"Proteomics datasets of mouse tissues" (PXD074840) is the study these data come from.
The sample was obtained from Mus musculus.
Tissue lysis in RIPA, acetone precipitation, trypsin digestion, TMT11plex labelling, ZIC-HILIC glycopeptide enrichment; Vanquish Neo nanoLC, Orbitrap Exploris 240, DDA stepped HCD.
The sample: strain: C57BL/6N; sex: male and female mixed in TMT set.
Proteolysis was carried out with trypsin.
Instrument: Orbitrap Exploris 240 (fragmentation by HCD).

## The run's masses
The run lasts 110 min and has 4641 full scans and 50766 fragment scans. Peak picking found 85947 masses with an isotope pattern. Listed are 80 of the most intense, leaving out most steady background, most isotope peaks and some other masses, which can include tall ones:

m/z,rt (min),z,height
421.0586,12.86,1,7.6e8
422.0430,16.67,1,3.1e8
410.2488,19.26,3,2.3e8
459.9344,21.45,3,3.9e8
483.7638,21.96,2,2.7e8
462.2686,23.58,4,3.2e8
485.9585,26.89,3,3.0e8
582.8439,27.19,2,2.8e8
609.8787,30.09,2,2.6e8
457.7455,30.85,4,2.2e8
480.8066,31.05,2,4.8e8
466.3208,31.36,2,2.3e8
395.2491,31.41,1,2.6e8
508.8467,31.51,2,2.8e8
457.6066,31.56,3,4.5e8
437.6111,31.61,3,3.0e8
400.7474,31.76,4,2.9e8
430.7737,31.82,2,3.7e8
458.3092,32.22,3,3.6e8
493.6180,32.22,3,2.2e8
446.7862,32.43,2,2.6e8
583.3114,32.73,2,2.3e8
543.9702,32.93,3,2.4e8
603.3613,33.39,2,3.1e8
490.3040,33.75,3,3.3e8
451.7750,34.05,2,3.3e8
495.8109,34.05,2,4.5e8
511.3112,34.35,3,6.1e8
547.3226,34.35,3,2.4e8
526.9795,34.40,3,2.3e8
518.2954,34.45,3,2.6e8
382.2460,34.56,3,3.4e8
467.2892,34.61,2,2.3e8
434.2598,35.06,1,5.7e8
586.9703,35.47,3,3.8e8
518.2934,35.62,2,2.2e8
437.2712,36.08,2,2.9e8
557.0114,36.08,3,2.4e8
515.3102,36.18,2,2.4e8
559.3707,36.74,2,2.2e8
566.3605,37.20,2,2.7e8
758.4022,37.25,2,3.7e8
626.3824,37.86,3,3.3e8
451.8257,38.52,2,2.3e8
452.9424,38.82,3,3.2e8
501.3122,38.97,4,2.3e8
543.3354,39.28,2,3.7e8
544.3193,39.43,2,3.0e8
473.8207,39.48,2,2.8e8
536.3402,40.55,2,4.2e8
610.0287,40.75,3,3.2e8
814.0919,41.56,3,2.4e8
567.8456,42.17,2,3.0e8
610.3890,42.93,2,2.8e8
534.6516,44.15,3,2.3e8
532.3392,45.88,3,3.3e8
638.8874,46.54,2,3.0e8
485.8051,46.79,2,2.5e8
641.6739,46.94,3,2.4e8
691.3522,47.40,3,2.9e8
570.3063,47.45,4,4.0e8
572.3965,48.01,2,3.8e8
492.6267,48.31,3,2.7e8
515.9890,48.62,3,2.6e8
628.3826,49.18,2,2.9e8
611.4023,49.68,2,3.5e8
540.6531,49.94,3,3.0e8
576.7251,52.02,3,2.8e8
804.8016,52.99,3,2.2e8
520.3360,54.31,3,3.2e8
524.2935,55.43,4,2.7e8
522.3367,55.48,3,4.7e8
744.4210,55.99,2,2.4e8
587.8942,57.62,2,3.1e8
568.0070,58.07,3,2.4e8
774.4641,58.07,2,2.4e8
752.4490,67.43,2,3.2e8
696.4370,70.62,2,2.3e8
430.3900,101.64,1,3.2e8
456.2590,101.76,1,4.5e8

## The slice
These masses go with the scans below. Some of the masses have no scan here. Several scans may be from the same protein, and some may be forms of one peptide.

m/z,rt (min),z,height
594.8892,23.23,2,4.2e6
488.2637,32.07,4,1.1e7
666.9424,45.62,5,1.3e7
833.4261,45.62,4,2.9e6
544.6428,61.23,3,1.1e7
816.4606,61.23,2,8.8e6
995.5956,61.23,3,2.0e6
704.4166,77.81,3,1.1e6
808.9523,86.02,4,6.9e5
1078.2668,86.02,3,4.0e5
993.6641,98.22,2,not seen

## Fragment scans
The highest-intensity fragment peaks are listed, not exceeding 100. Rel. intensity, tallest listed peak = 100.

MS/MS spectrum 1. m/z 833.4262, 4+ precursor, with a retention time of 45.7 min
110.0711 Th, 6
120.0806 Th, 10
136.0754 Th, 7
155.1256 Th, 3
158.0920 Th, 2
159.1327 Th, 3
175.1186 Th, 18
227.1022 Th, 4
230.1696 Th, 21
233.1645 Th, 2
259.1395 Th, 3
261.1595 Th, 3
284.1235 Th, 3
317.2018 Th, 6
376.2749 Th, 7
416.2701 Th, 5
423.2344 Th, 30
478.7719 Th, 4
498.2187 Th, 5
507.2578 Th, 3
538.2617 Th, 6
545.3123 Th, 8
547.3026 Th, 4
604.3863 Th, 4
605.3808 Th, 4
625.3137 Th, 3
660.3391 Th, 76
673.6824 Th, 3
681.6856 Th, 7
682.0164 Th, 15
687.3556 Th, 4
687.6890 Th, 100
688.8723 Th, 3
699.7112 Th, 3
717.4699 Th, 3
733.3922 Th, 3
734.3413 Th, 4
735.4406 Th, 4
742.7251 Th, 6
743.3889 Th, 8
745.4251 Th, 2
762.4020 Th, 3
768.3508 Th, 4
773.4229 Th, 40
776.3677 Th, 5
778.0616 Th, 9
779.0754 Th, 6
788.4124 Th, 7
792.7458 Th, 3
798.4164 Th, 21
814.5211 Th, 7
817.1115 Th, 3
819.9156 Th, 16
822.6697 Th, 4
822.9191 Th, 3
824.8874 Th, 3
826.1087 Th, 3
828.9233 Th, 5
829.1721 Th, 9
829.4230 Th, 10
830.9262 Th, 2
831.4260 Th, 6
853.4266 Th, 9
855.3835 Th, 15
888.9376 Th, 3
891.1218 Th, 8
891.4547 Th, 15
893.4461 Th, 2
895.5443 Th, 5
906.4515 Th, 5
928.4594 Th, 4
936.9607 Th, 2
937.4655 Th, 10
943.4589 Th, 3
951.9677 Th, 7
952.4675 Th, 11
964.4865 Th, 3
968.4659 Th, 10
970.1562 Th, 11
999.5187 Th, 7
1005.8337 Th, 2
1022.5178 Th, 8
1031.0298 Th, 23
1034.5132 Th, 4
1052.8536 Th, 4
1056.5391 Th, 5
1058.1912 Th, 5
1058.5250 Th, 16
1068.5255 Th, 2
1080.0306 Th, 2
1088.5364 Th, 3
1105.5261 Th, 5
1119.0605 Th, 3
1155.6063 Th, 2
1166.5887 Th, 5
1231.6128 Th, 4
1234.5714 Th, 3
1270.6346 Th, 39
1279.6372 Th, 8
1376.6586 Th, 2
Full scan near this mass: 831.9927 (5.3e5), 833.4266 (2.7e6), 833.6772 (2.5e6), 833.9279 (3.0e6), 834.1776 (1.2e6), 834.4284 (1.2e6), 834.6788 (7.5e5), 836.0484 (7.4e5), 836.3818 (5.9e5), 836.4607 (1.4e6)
Fragment assignments: 175.12 (y1 +R) | 423.23 (y3 +FT) | 538.26 (y4 +D) | 768.35 (y6 +TE) | 855.38 (y7 +S) | 968.47 (y8 +L) | 1105.53 (y9 +H) | 1234.57 (y10 +E) | 1031.03 (y15++) | 687.69 (y15+++) | 1088.54 (y16++ +D) | 1166.59 (y18++ +GV) | 778.06 (y18+++) | 1279.64 (y20++ +PE) | 853.43 (y20+++) | 891.12 (y21+++ +L) | 317.20 (b1 +[+229.1629]-S) | 416.27 (b2 +V) | 545.31 (b3 +E) | 660.34 (b4 +D) | 773.42 (b5 +L) | 999.52 (b7 +PE) | 1056.54 (b8 +G) | 1155.61 (b9 +V) | 1270.63 (b10 +D) | 699.71 (b15+++) | 742.73 (b16+++ +E) | 788.41 (b17+++ +H) | 826.11 (b18+++ +L) | 970.16 (b22+++) | 1052.85 (b24+++ +FT) | 158.09 (y1-NH3) | 259.14 (y2-NH3) | 1022.52 (y15-NH3++) | 1080.03 (y16-NH3++) | 745.43 (a5) | 828.92 (p-H2O++++) | 829.17 (p-NH3++++) | 227.10 (int PE) | 284.12 (int PEG) | 498.22 (int PEGVD) | 110.07 (imm H) | 120.08 (imm F) | 230.17 (whole tag) | 829.42 (p-NH3++++ 13C) | 891.45 (y21+++ 13C)
Ranking: {"[+229.1629]-SVEDLPEGVDPSRK[+229.1629]EEHLSTEDFTR": "99%"}
From: Villin-1 (Vil1, Q62468)

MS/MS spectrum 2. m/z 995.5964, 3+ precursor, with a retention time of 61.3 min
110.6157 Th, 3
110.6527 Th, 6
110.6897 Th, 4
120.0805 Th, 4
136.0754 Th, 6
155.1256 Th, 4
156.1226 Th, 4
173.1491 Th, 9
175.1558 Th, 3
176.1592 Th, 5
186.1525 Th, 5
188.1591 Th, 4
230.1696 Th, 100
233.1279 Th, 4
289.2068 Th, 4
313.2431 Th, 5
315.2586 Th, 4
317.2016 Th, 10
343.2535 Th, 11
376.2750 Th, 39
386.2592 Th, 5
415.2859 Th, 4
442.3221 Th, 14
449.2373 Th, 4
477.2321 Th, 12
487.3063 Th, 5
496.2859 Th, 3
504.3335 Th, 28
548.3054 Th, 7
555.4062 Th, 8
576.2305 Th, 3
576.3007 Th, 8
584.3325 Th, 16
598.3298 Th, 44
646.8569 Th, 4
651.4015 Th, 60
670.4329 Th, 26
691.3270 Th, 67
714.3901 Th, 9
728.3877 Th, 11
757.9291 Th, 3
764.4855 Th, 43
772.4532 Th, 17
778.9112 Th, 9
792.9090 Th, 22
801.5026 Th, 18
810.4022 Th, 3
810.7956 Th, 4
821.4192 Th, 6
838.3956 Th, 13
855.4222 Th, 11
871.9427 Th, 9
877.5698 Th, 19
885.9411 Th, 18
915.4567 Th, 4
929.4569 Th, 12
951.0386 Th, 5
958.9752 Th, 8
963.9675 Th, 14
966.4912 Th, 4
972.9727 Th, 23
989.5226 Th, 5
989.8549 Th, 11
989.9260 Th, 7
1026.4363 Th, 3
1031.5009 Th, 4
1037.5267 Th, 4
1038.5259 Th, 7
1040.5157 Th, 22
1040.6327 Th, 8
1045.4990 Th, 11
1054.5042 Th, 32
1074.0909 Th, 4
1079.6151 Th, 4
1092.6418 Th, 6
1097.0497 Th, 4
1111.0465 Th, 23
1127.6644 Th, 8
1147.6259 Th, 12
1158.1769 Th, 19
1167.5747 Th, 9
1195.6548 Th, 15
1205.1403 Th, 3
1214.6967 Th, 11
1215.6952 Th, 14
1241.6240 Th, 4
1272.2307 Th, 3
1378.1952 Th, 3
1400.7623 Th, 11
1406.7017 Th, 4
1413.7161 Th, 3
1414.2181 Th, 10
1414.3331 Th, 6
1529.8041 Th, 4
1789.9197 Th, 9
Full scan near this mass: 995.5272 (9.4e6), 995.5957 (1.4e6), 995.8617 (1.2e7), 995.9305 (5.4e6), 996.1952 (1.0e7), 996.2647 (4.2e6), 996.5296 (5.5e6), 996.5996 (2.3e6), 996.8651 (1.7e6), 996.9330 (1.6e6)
Fragment assignments: 376.28 (y1 +K[+229.1629]) | 504.33 (y2 +Q) | 651.40 (y3 +F) | 764.49 (y4 +I) | 343.25 (b1 +[+229.1629]-L) | 487.31 (y2-NH3) | 315.26 (a1) | 989.93 (p-NH3+++) | 120.08 (imm F) | 136.08 (imm Y) | 230.17 (whole tag)
Ranking: {"[+229.1629]-LK[+229.1629]EIYSDLK[+229.1629]DNLTIFQK[+229.1629]": "85%"}
From: UDP-glucose:glycoprotein glucosyltransferase 1 (Uggt2, E9Q4X2)

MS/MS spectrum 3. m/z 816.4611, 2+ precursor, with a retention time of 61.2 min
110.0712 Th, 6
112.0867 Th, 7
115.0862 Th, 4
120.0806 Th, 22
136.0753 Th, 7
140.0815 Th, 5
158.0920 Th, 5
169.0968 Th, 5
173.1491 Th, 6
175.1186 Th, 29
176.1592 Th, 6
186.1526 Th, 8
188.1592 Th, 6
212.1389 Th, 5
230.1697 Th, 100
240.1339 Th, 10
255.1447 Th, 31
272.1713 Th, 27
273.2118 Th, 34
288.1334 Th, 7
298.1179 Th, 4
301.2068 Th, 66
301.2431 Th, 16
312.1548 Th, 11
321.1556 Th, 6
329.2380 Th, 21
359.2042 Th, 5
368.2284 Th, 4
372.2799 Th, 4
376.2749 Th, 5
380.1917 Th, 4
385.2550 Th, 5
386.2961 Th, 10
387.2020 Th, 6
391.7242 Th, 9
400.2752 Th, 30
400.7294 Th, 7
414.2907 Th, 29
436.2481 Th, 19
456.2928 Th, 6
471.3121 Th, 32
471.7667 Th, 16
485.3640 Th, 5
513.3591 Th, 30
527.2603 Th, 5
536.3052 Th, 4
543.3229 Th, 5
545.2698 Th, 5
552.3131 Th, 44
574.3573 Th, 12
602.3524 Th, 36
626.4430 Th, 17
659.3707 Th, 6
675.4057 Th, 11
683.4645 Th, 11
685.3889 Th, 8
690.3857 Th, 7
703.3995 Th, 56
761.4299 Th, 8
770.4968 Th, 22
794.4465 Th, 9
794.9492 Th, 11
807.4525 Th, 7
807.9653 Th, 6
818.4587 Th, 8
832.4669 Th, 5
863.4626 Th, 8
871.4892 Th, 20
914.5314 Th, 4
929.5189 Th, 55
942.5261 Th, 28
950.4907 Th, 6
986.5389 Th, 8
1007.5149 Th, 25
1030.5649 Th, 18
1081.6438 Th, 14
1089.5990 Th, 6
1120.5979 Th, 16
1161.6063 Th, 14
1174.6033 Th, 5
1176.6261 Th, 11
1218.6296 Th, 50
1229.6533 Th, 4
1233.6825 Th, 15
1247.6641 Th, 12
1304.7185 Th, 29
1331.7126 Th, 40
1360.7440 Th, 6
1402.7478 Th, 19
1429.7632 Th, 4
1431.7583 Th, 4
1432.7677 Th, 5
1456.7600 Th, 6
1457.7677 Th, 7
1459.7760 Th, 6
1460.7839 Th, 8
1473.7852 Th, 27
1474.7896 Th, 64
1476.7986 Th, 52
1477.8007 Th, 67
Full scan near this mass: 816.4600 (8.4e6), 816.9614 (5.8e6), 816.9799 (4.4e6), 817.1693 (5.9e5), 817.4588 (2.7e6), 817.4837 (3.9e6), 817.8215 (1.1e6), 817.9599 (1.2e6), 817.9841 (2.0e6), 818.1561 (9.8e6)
Fragment assignments: 175.12 (y1 +R) | 272.17 (y2 +P) | 385.26 (y3 +L) | 456.29 (y4 +A) | 543.32 (y5 +S) | 690.39 (y6 +F) | 761.43 (y7 +A) | 832.47 (y8 +A) | 929.52 (y9 +P) | 1030.56 (y10 +T) | 1161.61 (y11 +M) | 1218.63 (y12 +G) | 1331.71 (y13 +L) | 301.21 (b1 +[+229.1629]-A) | 414.29 (b2 +L) | 471.31 (b3 +G) | 602.35 (b4 +M) | 703.40 (b5 +T) | 871.49 (b7 +PA) | 942.53 (b8 +A) | 1089.60 (b9 +F) | 1176.63 (b10 +S) | 1247.66 (b11 +A) | 1360.74 (b12 +L) | 158.09 (y1-NH3) | 255.14 (y2-NH3) | 368.23 (y3-NH3) | 685.39 (b5-H2O) | 1229.65 (b11-H2O) | 273.21 (a1) | 386.30 (a2) | 574.36 (a4) | 675.41 (a5) | 914.53 (a8) | 807.45 (p-H2O++) | 169.10 (int PA) | 240.13 (int PAA) | 387.20 (int PAAF) | 545.27 (int PAAFSA) | 112.09 (imm R-NH3) | 120.08 (imm F) | 230.17 (whole tag)
Ranking: {"[+229.1629]-ALGMTPAAFSALPR": "99%"}
From: Villin-1 (Vil1, Q62468)
Probable co-eluting peptide: [+229.1629]-VALIGSPVDLTYR [z=2] - 400.28 (b2) | 513.36 (b3) | 552.31 (y4) | 626.44 (b4) | 683.46 (b5) | 770.50 (b6) | 863.46 (y7) | 950.49 (y8) | 1007.51 (y9) | 1081.64 (b9) | 1120.60 (y10) | 1233.68 (y11) | 1304.72 (y12)

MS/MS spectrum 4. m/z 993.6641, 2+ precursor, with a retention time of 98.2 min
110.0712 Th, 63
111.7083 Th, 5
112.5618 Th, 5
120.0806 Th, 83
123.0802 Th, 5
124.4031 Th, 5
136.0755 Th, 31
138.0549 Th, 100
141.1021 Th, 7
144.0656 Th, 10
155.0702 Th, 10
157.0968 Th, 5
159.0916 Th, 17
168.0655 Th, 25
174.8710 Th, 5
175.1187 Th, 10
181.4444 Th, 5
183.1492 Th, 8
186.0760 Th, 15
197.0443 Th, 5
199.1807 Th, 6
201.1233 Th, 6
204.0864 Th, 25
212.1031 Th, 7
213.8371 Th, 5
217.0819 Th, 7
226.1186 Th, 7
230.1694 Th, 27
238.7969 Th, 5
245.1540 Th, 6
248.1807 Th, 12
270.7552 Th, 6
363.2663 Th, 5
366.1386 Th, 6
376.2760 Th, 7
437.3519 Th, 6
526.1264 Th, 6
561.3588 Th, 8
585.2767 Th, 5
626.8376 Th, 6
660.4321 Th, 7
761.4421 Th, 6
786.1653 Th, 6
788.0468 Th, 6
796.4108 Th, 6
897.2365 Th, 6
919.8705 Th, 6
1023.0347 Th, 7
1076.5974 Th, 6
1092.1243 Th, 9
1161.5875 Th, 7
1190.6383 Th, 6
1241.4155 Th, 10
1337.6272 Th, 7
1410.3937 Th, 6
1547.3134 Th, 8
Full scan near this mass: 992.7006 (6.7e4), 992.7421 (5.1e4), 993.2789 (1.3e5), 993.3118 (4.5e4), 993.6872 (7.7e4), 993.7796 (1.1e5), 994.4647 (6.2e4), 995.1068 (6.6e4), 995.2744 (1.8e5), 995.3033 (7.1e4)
Fragment assignments: -
Ranking: not identified

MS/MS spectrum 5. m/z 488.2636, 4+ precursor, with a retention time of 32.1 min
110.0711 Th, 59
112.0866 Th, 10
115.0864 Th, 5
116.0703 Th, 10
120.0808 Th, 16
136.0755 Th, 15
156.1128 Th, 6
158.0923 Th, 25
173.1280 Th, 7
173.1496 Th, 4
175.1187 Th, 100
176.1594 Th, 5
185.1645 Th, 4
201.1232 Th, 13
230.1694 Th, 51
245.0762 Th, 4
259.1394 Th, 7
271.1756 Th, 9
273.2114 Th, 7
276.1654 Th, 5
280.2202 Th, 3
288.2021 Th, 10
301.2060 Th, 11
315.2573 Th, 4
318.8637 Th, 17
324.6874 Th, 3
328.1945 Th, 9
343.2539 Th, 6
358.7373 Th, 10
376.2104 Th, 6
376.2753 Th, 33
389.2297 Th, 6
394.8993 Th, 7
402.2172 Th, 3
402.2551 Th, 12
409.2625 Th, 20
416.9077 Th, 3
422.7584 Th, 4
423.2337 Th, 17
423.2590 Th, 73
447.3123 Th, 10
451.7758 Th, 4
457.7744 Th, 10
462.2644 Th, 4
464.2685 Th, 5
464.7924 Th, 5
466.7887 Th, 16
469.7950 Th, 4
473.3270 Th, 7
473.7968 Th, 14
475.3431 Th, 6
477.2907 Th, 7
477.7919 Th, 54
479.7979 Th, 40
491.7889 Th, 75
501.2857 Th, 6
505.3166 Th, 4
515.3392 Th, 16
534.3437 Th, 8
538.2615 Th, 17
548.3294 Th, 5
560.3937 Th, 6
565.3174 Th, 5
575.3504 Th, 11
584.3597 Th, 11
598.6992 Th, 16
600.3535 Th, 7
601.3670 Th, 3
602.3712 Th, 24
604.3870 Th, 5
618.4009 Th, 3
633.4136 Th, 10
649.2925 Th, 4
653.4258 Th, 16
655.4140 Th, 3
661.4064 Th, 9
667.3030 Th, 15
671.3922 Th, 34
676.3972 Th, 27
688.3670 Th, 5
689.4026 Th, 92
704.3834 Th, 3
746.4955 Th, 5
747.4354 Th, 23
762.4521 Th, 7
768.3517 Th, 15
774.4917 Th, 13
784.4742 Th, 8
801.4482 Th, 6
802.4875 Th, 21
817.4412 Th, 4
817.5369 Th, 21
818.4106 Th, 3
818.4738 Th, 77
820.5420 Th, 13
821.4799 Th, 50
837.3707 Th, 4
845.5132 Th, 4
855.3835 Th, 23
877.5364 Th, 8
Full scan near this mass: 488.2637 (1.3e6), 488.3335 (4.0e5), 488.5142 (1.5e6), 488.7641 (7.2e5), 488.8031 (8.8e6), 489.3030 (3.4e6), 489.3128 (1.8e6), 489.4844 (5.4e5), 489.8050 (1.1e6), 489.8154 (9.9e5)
Compared with scan 1, the neutral mass is about 1380.65 Da lighter. The peaks in common include that scan's y1, y3, y4, y6 and y7. Shifted by that mass, divided by the ion's charge: that scan's b17+++ to 328.19 (b4+++ here).
Fragment assignments: 175.12 (y1 +R) | 276.17 (y2 +T) | 423.23 (y3 +F) | 538.26 (y4 +D) | 667.30 (y5 +E) | 768.35 (y6 +T) | 855.38 (y7 +S) | 358.74 (b2++ +[+229.1629]-K[+229.1629]E) | 845.51 (b3 +E) | 423.26 (b3++) | 491.79 (b4++ +H) | 328.19 (b4+++) | 548.33 (b5++ +L) | 394.90 (b6+++ +S) | 158.09 (y1-NH3) | 259.14 (y2-NH3) | 649.29 (y5-H2O) | 837.37 (y7-H2O) | 110.07 (imm H) | 112.09 (imm R-NH3) | 120.08 (imm F) | 230.17 (whole tag)
Ranking: {"[+229.1629]-K[+229.1629]EEHLSTEDFTR": "99%"}
From: Villin-1 (Vil1, Q62468)
Probable co-eluting peptide: [+229.1629]-ATLSSIR [z=2] - 288.20 (y2) | 402.26 (b2) | 462.26 (y4) | 515.34 (b3) | 575.35 (y5) | 602.37 (b4) | 676.40 (y6) | 689.40 (b5) | 802.49 (b6)

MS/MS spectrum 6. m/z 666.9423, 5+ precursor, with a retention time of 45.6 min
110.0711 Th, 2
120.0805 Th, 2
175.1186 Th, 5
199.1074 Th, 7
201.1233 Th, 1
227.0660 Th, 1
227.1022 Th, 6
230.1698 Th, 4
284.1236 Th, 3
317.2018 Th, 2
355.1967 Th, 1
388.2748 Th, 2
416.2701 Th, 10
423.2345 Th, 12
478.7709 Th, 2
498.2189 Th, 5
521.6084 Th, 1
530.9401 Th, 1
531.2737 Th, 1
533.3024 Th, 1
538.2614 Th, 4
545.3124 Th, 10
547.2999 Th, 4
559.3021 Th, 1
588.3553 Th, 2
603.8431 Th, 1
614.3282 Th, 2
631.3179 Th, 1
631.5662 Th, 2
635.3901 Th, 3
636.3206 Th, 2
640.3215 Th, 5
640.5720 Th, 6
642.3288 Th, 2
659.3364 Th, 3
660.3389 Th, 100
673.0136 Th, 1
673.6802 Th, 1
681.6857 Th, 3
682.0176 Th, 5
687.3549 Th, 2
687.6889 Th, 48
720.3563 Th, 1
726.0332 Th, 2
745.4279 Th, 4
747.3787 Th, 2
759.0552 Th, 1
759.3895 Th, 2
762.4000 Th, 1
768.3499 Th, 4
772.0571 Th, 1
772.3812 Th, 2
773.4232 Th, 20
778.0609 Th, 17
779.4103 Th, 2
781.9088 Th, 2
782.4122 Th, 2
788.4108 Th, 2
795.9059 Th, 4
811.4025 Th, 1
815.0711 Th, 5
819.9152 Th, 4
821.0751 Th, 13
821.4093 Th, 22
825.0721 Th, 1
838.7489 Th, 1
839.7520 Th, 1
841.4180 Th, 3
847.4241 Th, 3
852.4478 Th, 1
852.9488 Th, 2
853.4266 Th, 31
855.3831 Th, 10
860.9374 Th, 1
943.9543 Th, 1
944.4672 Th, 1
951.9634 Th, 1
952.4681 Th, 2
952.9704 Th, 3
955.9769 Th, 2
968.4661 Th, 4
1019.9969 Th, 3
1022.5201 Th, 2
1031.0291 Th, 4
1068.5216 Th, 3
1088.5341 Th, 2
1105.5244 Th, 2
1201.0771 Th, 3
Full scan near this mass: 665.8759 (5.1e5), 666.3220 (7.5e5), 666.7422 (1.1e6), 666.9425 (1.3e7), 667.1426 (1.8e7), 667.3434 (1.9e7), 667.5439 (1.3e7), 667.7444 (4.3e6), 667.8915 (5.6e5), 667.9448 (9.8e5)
The same neutral mass as scan 1, at another charge and at about the same time. The peaks in common include scan 1's y7, y8, y9, y15++, y15+++, y16++, y18+++ and y20+++.
Fragment assignments: 175.12 (y1 +R) | 423.23 (y3 +FT) | 538.26 (y4 +D) | 768.35 (y6 +TE) | 855.38 (y7 +S) | 968.47 (y8 +L) | 1105.52 (y9 +H) | 860.94 (y12++ +K[+229.1629]EE) | 1031.03 (y15++ +PSR) | 687.69 (y15+++) | 1088.53 (y16++ +D) | 726.03 (y16+++) | 759.06 (y17+++ +V) | 778.06 (y18+++ +G) | 821.08 (y19+++ +E) | 853.43 (y20+++ +P) | 317.20 (b1 +[+229.1629]-S) | 416.27 (b2 +V) | 545.31 (b3 +E) | 660.34 (b4 +D) | 773.42 (b5 +L) | 788.41 (b17+++) | 1022.52 (y15-NH3++) | 642.33 (b4-H2O) | 388.27 (a2) | 745.43 (a5) | 199.11 (int PE-CO) | 201.12 (int LS) | 227.10 (int PE) | 284.12 (int PEG) | 498.22 (int PEGVD) | 110.07 (imm H) | 120.08 (imm F) | 230.17 (whole tag) | 759.39 (y17+++ 13C) | 821.41 (y19+++ 13C)
Ranking: {"[+229.1629]-SVEDLPEGVDPSRK[+229.1629]EEHLSTEDFTR": "99%"}
From: Villin-1 (Vil1, Q62468)

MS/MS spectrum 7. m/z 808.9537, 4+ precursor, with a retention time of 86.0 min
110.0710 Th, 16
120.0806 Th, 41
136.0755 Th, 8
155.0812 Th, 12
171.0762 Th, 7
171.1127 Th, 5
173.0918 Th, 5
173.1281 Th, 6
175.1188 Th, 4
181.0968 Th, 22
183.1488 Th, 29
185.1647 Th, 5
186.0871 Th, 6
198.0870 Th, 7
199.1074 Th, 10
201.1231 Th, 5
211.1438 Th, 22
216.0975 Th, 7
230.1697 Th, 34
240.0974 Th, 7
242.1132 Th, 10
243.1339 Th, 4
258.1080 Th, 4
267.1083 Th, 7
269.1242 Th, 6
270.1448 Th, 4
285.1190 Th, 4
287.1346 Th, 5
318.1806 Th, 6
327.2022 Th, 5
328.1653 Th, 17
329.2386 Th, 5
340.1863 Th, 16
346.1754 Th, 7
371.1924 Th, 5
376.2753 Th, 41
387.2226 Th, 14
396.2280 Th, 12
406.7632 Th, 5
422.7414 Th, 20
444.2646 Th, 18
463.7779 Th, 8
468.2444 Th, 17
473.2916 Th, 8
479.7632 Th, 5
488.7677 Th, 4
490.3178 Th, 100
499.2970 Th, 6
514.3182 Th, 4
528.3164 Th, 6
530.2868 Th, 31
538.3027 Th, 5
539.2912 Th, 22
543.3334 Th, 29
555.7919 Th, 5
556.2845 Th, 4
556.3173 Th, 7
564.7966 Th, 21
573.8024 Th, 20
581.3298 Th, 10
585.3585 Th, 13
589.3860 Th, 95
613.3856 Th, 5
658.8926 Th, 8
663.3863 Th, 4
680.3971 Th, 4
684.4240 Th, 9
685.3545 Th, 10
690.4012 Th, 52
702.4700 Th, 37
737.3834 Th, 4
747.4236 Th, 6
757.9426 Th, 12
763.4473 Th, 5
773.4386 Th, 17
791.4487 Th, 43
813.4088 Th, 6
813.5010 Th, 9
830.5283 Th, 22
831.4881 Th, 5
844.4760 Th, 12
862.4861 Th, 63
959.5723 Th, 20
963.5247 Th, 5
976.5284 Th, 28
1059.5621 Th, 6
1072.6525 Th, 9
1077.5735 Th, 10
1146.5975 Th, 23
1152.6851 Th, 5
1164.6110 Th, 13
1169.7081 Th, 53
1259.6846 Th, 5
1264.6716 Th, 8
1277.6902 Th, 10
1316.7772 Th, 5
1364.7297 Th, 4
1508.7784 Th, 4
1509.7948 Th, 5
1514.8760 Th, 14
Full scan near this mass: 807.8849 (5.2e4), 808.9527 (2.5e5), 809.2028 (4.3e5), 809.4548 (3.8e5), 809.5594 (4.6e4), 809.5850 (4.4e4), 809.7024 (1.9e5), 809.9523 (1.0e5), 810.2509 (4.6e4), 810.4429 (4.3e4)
Fragment assignments: 376.28 (y1 +K[+229.1629]) | 490.32 (y2 +N) | 589.39 (y3 +V) | 702.47 (y4 +L) | 830.53 (y5 +Q) | 959.57 (y6 +E) | 1072.65 (y7 +L) | 1169.71 (y8 +P) | 585.36 (y8++) | 1316.78 (y9 +F) | 658.89 (y9++) | 1514.88 (y11 +PT) | 757.94 (y11++) | 329.24 (b1 +[+229.1629]-V) | 444.26 (b2 +D) | 543.33 (b3 +V) | 690.40 (b4 +F) | 791.45 (b5 +T) | 862.49 (b6 +A) | 976.53 (b7 +N) | 1077.57 (b8 +T) | 1164.61 (b9 +S) | 1277.69 (b10 +L) | 1364.73 (b11 +S) | 1508.78 (b13 +SG) | 473.29 (y2-NH3) | 813.50 (y5-NH3) | 528.32 (y7-NH3++) | 1152.69 (y8-NH3) | 773.44 (b5-H2O) | 844.48 (b6-H2O) | 1059.56 (b8-H2O) | 1146.60 (b9-H2O) | 1259.68 (b10-H2O) | 155.08 (int GP) | 171.11 (int PT-CO) | 173.09 (int TA) | 173.13 (int SL-CO) | 181.10 (int PT-H2O) | 183.15 (int PL-CO) | 186.09 (int AN) | 198.09 (int NT-H2O) | 199.11 (int PT) | 201.12 (int SL) | 211.14 (int PL) | 216.10 (int NT) | 240.10 (int EQ-H2O) | 242.11 (int SGP) | 243.13 (int LE) | 258.11 (int EQ) | 269.12 (int TAN-H2O) | 287.13 (int TAN) | 327.20 (int LVN) | 328.17 (int PTF-H2O) | 340.19 (int PLE) | 346.18 (int PTF) | 371.19 (int LEQ) | 468.24 (int PLEQ) | 581.33 (int PLEQL) | 680.40 (int PLEQLV) | 685.35 (int PTFPLE) | 120.08 (imm F) | 230.17 (whole tag) | 1509.79 (b13 13C)
Ranking: {"[+229.1629]-VDVFTANTSLSSGPLPTFPLEQLVNK[+229.1629]": "99%"}
From: Villin-1 (Vil1, Q62468)

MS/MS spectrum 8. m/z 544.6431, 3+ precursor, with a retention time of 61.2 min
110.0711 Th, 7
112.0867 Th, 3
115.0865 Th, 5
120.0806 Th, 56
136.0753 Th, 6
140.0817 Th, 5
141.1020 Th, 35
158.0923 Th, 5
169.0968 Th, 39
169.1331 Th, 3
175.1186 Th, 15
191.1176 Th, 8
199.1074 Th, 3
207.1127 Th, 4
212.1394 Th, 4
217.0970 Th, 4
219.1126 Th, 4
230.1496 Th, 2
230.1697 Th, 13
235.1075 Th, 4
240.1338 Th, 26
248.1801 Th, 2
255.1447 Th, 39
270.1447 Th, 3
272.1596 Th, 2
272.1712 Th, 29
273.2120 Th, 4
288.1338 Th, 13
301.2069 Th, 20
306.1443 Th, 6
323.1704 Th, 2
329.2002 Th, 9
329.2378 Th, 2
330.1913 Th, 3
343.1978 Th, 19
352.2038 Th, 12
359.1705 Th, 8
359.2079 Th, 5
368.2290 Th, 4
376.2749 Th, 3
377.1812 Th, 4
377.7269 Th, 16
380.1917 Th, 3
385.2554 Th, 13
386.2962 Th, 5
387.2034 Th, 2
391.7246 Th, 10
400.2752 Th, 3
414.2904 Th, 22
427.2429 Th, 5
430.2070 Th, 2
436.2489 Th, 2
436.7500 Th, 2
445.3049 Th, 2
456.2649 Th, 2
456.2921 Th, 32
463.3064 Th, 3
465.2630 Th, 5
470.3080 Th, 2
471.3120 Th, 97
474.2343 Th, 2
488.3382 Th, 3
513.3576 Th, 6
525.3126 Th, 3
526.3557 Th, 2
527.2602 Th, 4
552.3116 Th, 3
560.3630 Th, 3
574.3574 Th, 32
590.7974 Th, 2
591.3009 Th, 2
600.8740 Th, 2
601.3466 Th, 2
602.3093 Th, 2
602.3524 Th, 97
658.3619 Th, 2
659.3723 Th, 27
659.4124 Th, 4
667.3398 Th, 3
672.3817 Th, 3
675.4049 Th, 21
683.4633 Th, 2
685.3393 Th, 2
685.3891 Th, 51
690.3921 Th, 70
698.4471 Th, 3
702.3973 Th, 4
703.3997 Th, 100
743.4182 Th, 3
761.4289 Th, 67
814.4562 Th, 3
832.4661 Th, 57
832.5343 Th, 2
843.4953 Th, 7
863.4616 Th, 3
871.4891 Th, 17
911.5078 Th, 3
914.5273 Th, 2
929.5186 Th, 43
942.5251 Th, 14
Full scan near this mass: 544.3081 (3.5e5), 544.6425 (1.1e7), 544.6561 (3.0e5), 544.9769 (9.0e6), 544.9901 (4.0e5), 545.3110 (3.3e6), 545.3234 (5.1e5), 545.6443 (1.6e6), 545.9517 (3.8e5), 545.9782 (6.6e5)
Same neutral mass as scan 3, in a different charge state and at about the same time. The peaks in common include that scan's y1, y2, y3, y4, y6, y7, y8 and y9.
Fragment assignments: 175.12 (y1 +R) | 272.17 (y2 +P) | 385.26 (y3 +L) | 456.29 (y4 +A) | 690.39 (y6 +FS) | 761.43 (y7 +A) | 832.47 (y8 +A) | 929.52 (y9 +P) | 465.26 (y9++) | 301.21 (b1 +[+229.1629]-A) | 414.29 (b2 +L) | 471.31 (b3 +G) | 602.35 (b4 +M) | 703.40 (b5 +T) | 871.49 (b7 +PA) | 942.53 (b8 +A) | 158.09 (y1-NH3) | 255.14 (y2-NH3) | 368.23 (y3-NH3) | 525.31 (y5-H2O) | 672.38 (y6-H2O) | 743.42 (y7-H2O) | 814.46 (y8-H2O) | 911.51 (y9-H2O) | 685.39 (b5-H2O) | 273.21 (a1) | 386.30 (a2) | 574.36 (a4) | 675.40 (a5) | 843.50 (a7) | 914.53 (a8) | 141.10 (int PA-CO) | 169.10 (int PA) | 191.12 (int AF-CO) | 199.11 (int TP) | 207.11 (int FS-CO) | 217.10 (int FS-H2O) | 219.11 (int AF) | 235.11 (int FS) | 240.13 (int PAA) | 270.14 (int TPA) | 272.16 (int SAL) | 288.13 (int AFS-H2O) | 306.14 (int AFS) | 377.18 (int AAFS) | 387.20 (int PAAF) | 474.23 (int PAAFS) | 112.09 (imm R-NH3) | 120.08 (imm F) | 230.17 (whole tag)
Ranking: {"[+229.1629]-ALGMTPAAFSALPR": "99%"}
From: Villin-1 (Vil1, Q62468)

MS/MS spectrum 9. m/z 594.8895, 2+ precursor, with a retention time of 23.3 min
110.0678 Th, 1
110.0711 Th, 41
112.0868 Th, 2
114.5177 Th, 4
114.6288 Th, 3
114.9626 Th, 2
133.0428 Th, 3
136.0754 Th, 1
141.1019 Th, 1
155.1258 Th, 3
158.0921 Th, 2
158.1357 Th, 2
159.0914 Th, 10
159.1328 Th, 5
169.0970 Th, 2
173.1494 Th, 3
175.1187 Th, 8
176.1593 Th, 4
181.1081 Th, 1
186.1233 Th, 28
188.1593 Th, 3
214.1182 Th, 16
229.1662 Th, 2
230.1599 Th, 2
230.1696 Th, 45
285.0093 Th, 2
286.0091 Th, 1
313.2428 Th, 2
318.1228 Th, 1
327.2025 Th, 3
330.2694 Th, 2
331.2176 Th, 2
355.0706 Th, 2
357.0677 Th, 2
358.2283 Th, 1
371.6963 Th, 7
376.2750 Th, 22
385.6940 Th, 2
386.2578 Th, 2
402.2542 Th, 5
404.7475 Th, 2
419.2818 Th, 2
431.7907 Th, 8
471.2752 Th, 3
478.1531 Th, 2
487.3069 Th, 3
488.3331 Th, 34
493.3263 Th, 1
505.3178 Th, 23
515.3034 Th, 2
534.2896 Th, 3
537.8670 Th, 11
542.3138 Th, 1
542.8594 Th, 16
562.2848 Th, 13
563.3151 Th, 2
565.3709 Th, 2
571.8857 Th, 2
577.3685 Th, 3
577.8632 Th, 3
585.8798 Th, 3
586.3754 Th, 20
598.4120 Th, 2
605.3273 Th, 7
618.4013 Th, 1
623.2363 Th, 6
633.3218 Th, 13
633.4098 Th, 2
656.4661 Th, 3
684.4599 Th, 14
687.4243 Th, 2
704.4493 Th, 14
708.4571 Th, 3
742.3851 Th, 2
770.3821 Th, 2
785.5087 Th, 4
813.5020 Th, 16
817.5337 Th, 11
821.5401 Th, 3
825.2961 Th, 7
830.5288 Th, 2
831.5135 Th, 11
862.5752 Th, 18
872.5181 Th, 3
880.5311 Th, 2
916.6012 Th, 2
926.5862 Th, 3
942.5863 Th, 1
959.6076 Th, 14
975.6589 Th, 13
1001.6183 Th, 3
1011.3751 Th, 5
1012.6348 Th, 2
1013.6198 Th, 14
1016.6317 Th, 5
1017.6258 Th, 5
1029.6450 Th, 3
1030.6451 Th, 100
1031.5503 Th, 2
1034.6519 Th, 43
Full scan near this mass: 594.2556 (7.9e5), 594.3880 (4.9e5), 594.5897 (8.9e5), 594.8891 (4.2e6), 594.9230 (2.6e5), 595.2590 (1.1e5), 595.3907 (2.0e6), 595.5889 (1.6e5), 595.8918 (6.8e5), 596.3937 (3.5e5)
Fragment assignments: 376.28 (y1 +K[+229.1629]) | 505.32 (y2 +E) | 862.58 (y3 +K[+229.1629]) | 327.20 (b4) | 684.46 (b5 +K[+229.1629]) | 813.50 (b6 +E) | 487.31 (y2-H2O) | 656.47 (a5) | 785.51 (a6) | 585.88 (p-H2O++) | 586.38 (p-NH3++) | 230.17 (whole tag)
Ranking: {"ALAAK[+229.1629]EK[+229.1629]": "70%"}
From: Structural maintenance of chromosomes protein 2 (Smc2, Q8CG48), if the peptide is right

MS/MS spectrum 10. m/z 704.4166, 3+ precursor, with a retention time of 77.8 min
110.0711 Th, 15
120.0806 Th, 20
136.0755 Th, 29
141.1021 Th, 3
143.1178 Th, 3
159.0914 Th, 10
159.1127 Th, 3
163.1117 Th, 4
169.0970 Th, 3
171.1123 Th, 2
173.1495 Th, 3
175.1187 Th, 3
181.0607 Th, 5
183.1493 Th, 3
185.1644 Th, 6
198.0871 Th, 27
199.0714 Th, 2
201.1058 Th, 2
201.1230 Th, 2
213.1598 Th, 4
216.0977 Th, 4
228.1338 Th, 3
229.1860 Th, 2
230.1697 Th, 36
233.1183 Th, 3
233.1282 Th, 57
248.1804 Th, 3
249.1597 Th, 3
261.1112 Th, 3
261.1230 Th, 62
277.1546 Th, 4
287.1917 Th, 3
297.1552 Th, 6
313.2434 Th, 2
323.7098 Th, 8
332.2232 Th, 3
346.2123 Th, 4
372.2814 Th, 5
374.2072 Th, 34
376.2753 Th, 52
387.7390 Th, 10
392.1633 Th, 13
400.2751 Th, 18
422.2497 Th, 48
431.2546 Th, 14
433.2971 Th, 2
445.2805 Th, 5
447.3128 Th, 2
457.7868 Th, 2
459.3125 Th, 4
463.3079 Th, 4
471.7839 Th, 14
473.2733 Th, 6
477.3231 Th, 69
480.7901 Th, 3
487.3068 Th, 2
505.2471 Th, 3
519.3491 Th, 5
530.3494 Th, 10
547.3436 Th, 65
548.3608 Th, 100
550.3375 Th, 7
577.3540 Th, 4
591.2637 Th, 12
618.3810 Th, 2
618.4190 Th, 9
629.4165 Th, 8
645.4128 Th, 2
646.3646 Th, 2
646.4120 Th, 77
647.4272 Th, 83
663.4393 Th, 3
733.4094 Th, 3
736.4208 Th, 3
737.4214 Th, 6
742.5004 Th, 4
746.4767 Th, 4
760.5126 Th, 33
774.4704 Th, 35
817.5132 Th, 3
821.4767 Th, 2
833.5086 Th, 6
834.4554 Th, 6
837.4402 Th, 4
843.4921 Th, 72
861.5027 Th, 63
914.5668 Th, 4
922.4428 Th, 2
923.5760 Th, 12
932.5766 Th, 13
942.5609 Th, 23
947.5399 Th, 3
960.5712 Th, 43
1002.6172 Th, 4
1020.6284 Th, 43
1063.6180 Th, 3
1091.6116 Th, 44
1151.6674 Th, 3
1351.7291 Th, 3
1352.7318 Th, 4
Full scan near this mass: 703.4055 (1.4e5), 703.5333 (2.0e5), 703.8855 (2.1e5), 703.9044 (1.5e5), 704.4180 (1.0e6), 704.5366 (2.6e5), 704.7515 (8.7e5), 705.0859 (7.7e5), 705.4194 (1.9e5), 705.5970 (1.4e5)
Fragment assignments: 376.28 (y1 +K[+229.1629]) | 477.32 (y2 +T) | 548.36 (y3 +A) | 647.43 (y4 +V) | 760.51 (y5 +L) | 923.58 (y6 +Y) | 1020.63 (y7 +P) | 1151.67 (y8 +M) | 287.19 (b1 +[+229.1629]-G) | 400.28 (b2 +I) | 547.34 (b3 +F) | 646.41 (b4 +V) | 774.47 (b5 +Q) | 861.50 (b6 +S) | 960.57 (b7 +V) | 1091.61 (b8 +M) | 1351.73 (b10 +PY) | 459.31 (y2-H2O) | 530.35 (y3-H2O) | 629.42 (y4-H2O) | 742.50 (y5-H2O) | 1002.62 (y7-H2O) | 843.49 (b6-H2O) | 942.56 (b7-H2O) | 372.28 (a2) | 519.35 (a3) | 618.42 (a4) | 746.48 (a5) | 833.51 (a6) | 932.58 (a7) | 1063.62 (a8) | 143.12 (int VA-CO) | 171.11 (int VA) | 185.16 (int LV-CO) | 198.09 (int QS-H2O) | 213.16 (int LV) | 216.10 (int QS) | 228.13 (int VQ) | 233.13 (int PY-CO) | 249.16 (int YL-CO) | 261.12 (int PY) | 277.15 (int YL) | 374.21 (int PYL) | 392.16 (int MPY) | 473.27 (int PYLV) | 505.25 (int MPYL) | 120.08 (imm F) | 136.08 (imm Y) | 230.17 (whole tag) | 1352.73 (b10 13C)
Ranking: {"[+229.1629]-GIFVQSVMPYLVATK[+229.1629]": "99%"}
From: Very-long-chain 3-oxoacyl-CoA reductase (Hsd17b12, O70503)

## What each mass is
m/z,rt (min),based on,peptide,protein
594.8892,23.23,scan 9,ALAAK[+229.1629]EK[+229.1629] (uncertain),"Smc2, if the peptide is right"
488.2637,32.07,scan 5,[+229.1629]-K[+229.1629]EEHLSTEDFTR,Vil1
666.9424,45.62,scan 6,[+229.1629]-SVEDLPEGVDPSRK[+229.1629]EEHLSTEDFTR,Vil1
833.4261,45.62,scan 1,[+229.1629]-SVEDLPEGVDPSRK[+229.1629]EEHLSTEDFTR,Vil1
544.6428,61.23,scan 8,[+229.1629]-ALGMTPAAFSALPR,Vil1
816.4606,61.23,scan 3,[+229.1629]-ALGMTPAAFSALPR,Vil1
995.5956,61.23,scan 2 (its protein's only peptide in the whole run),[+229.1629]-LK[+229.1629]EIYSDLK[+229.1629]DNLTIFQK[+229.1629],Uggt2 (rests on one peptide)
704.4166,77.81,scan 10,[+229.1629]-GIFVQSVMPYLVATK[+229.1629],Hsd17b12
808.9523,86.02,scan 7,[+229.1629]-VDVFTANTSLSSGPLPTFPLEQLVNK[+229.1629],Vil1
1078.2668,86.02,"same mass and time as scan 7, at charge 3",[+229.1629]-VDVFTANTSLSSGPLPTFPLEQLVNK[+229.1629],Vil1
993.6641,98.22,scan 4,no label,-

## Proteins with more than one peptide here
- Scans 1, 3, 5, 6, 7 and 8: 4 peptides of Villin-1 (Vil1, Q62468). These scans cover residues 750-814 of its 827 residues.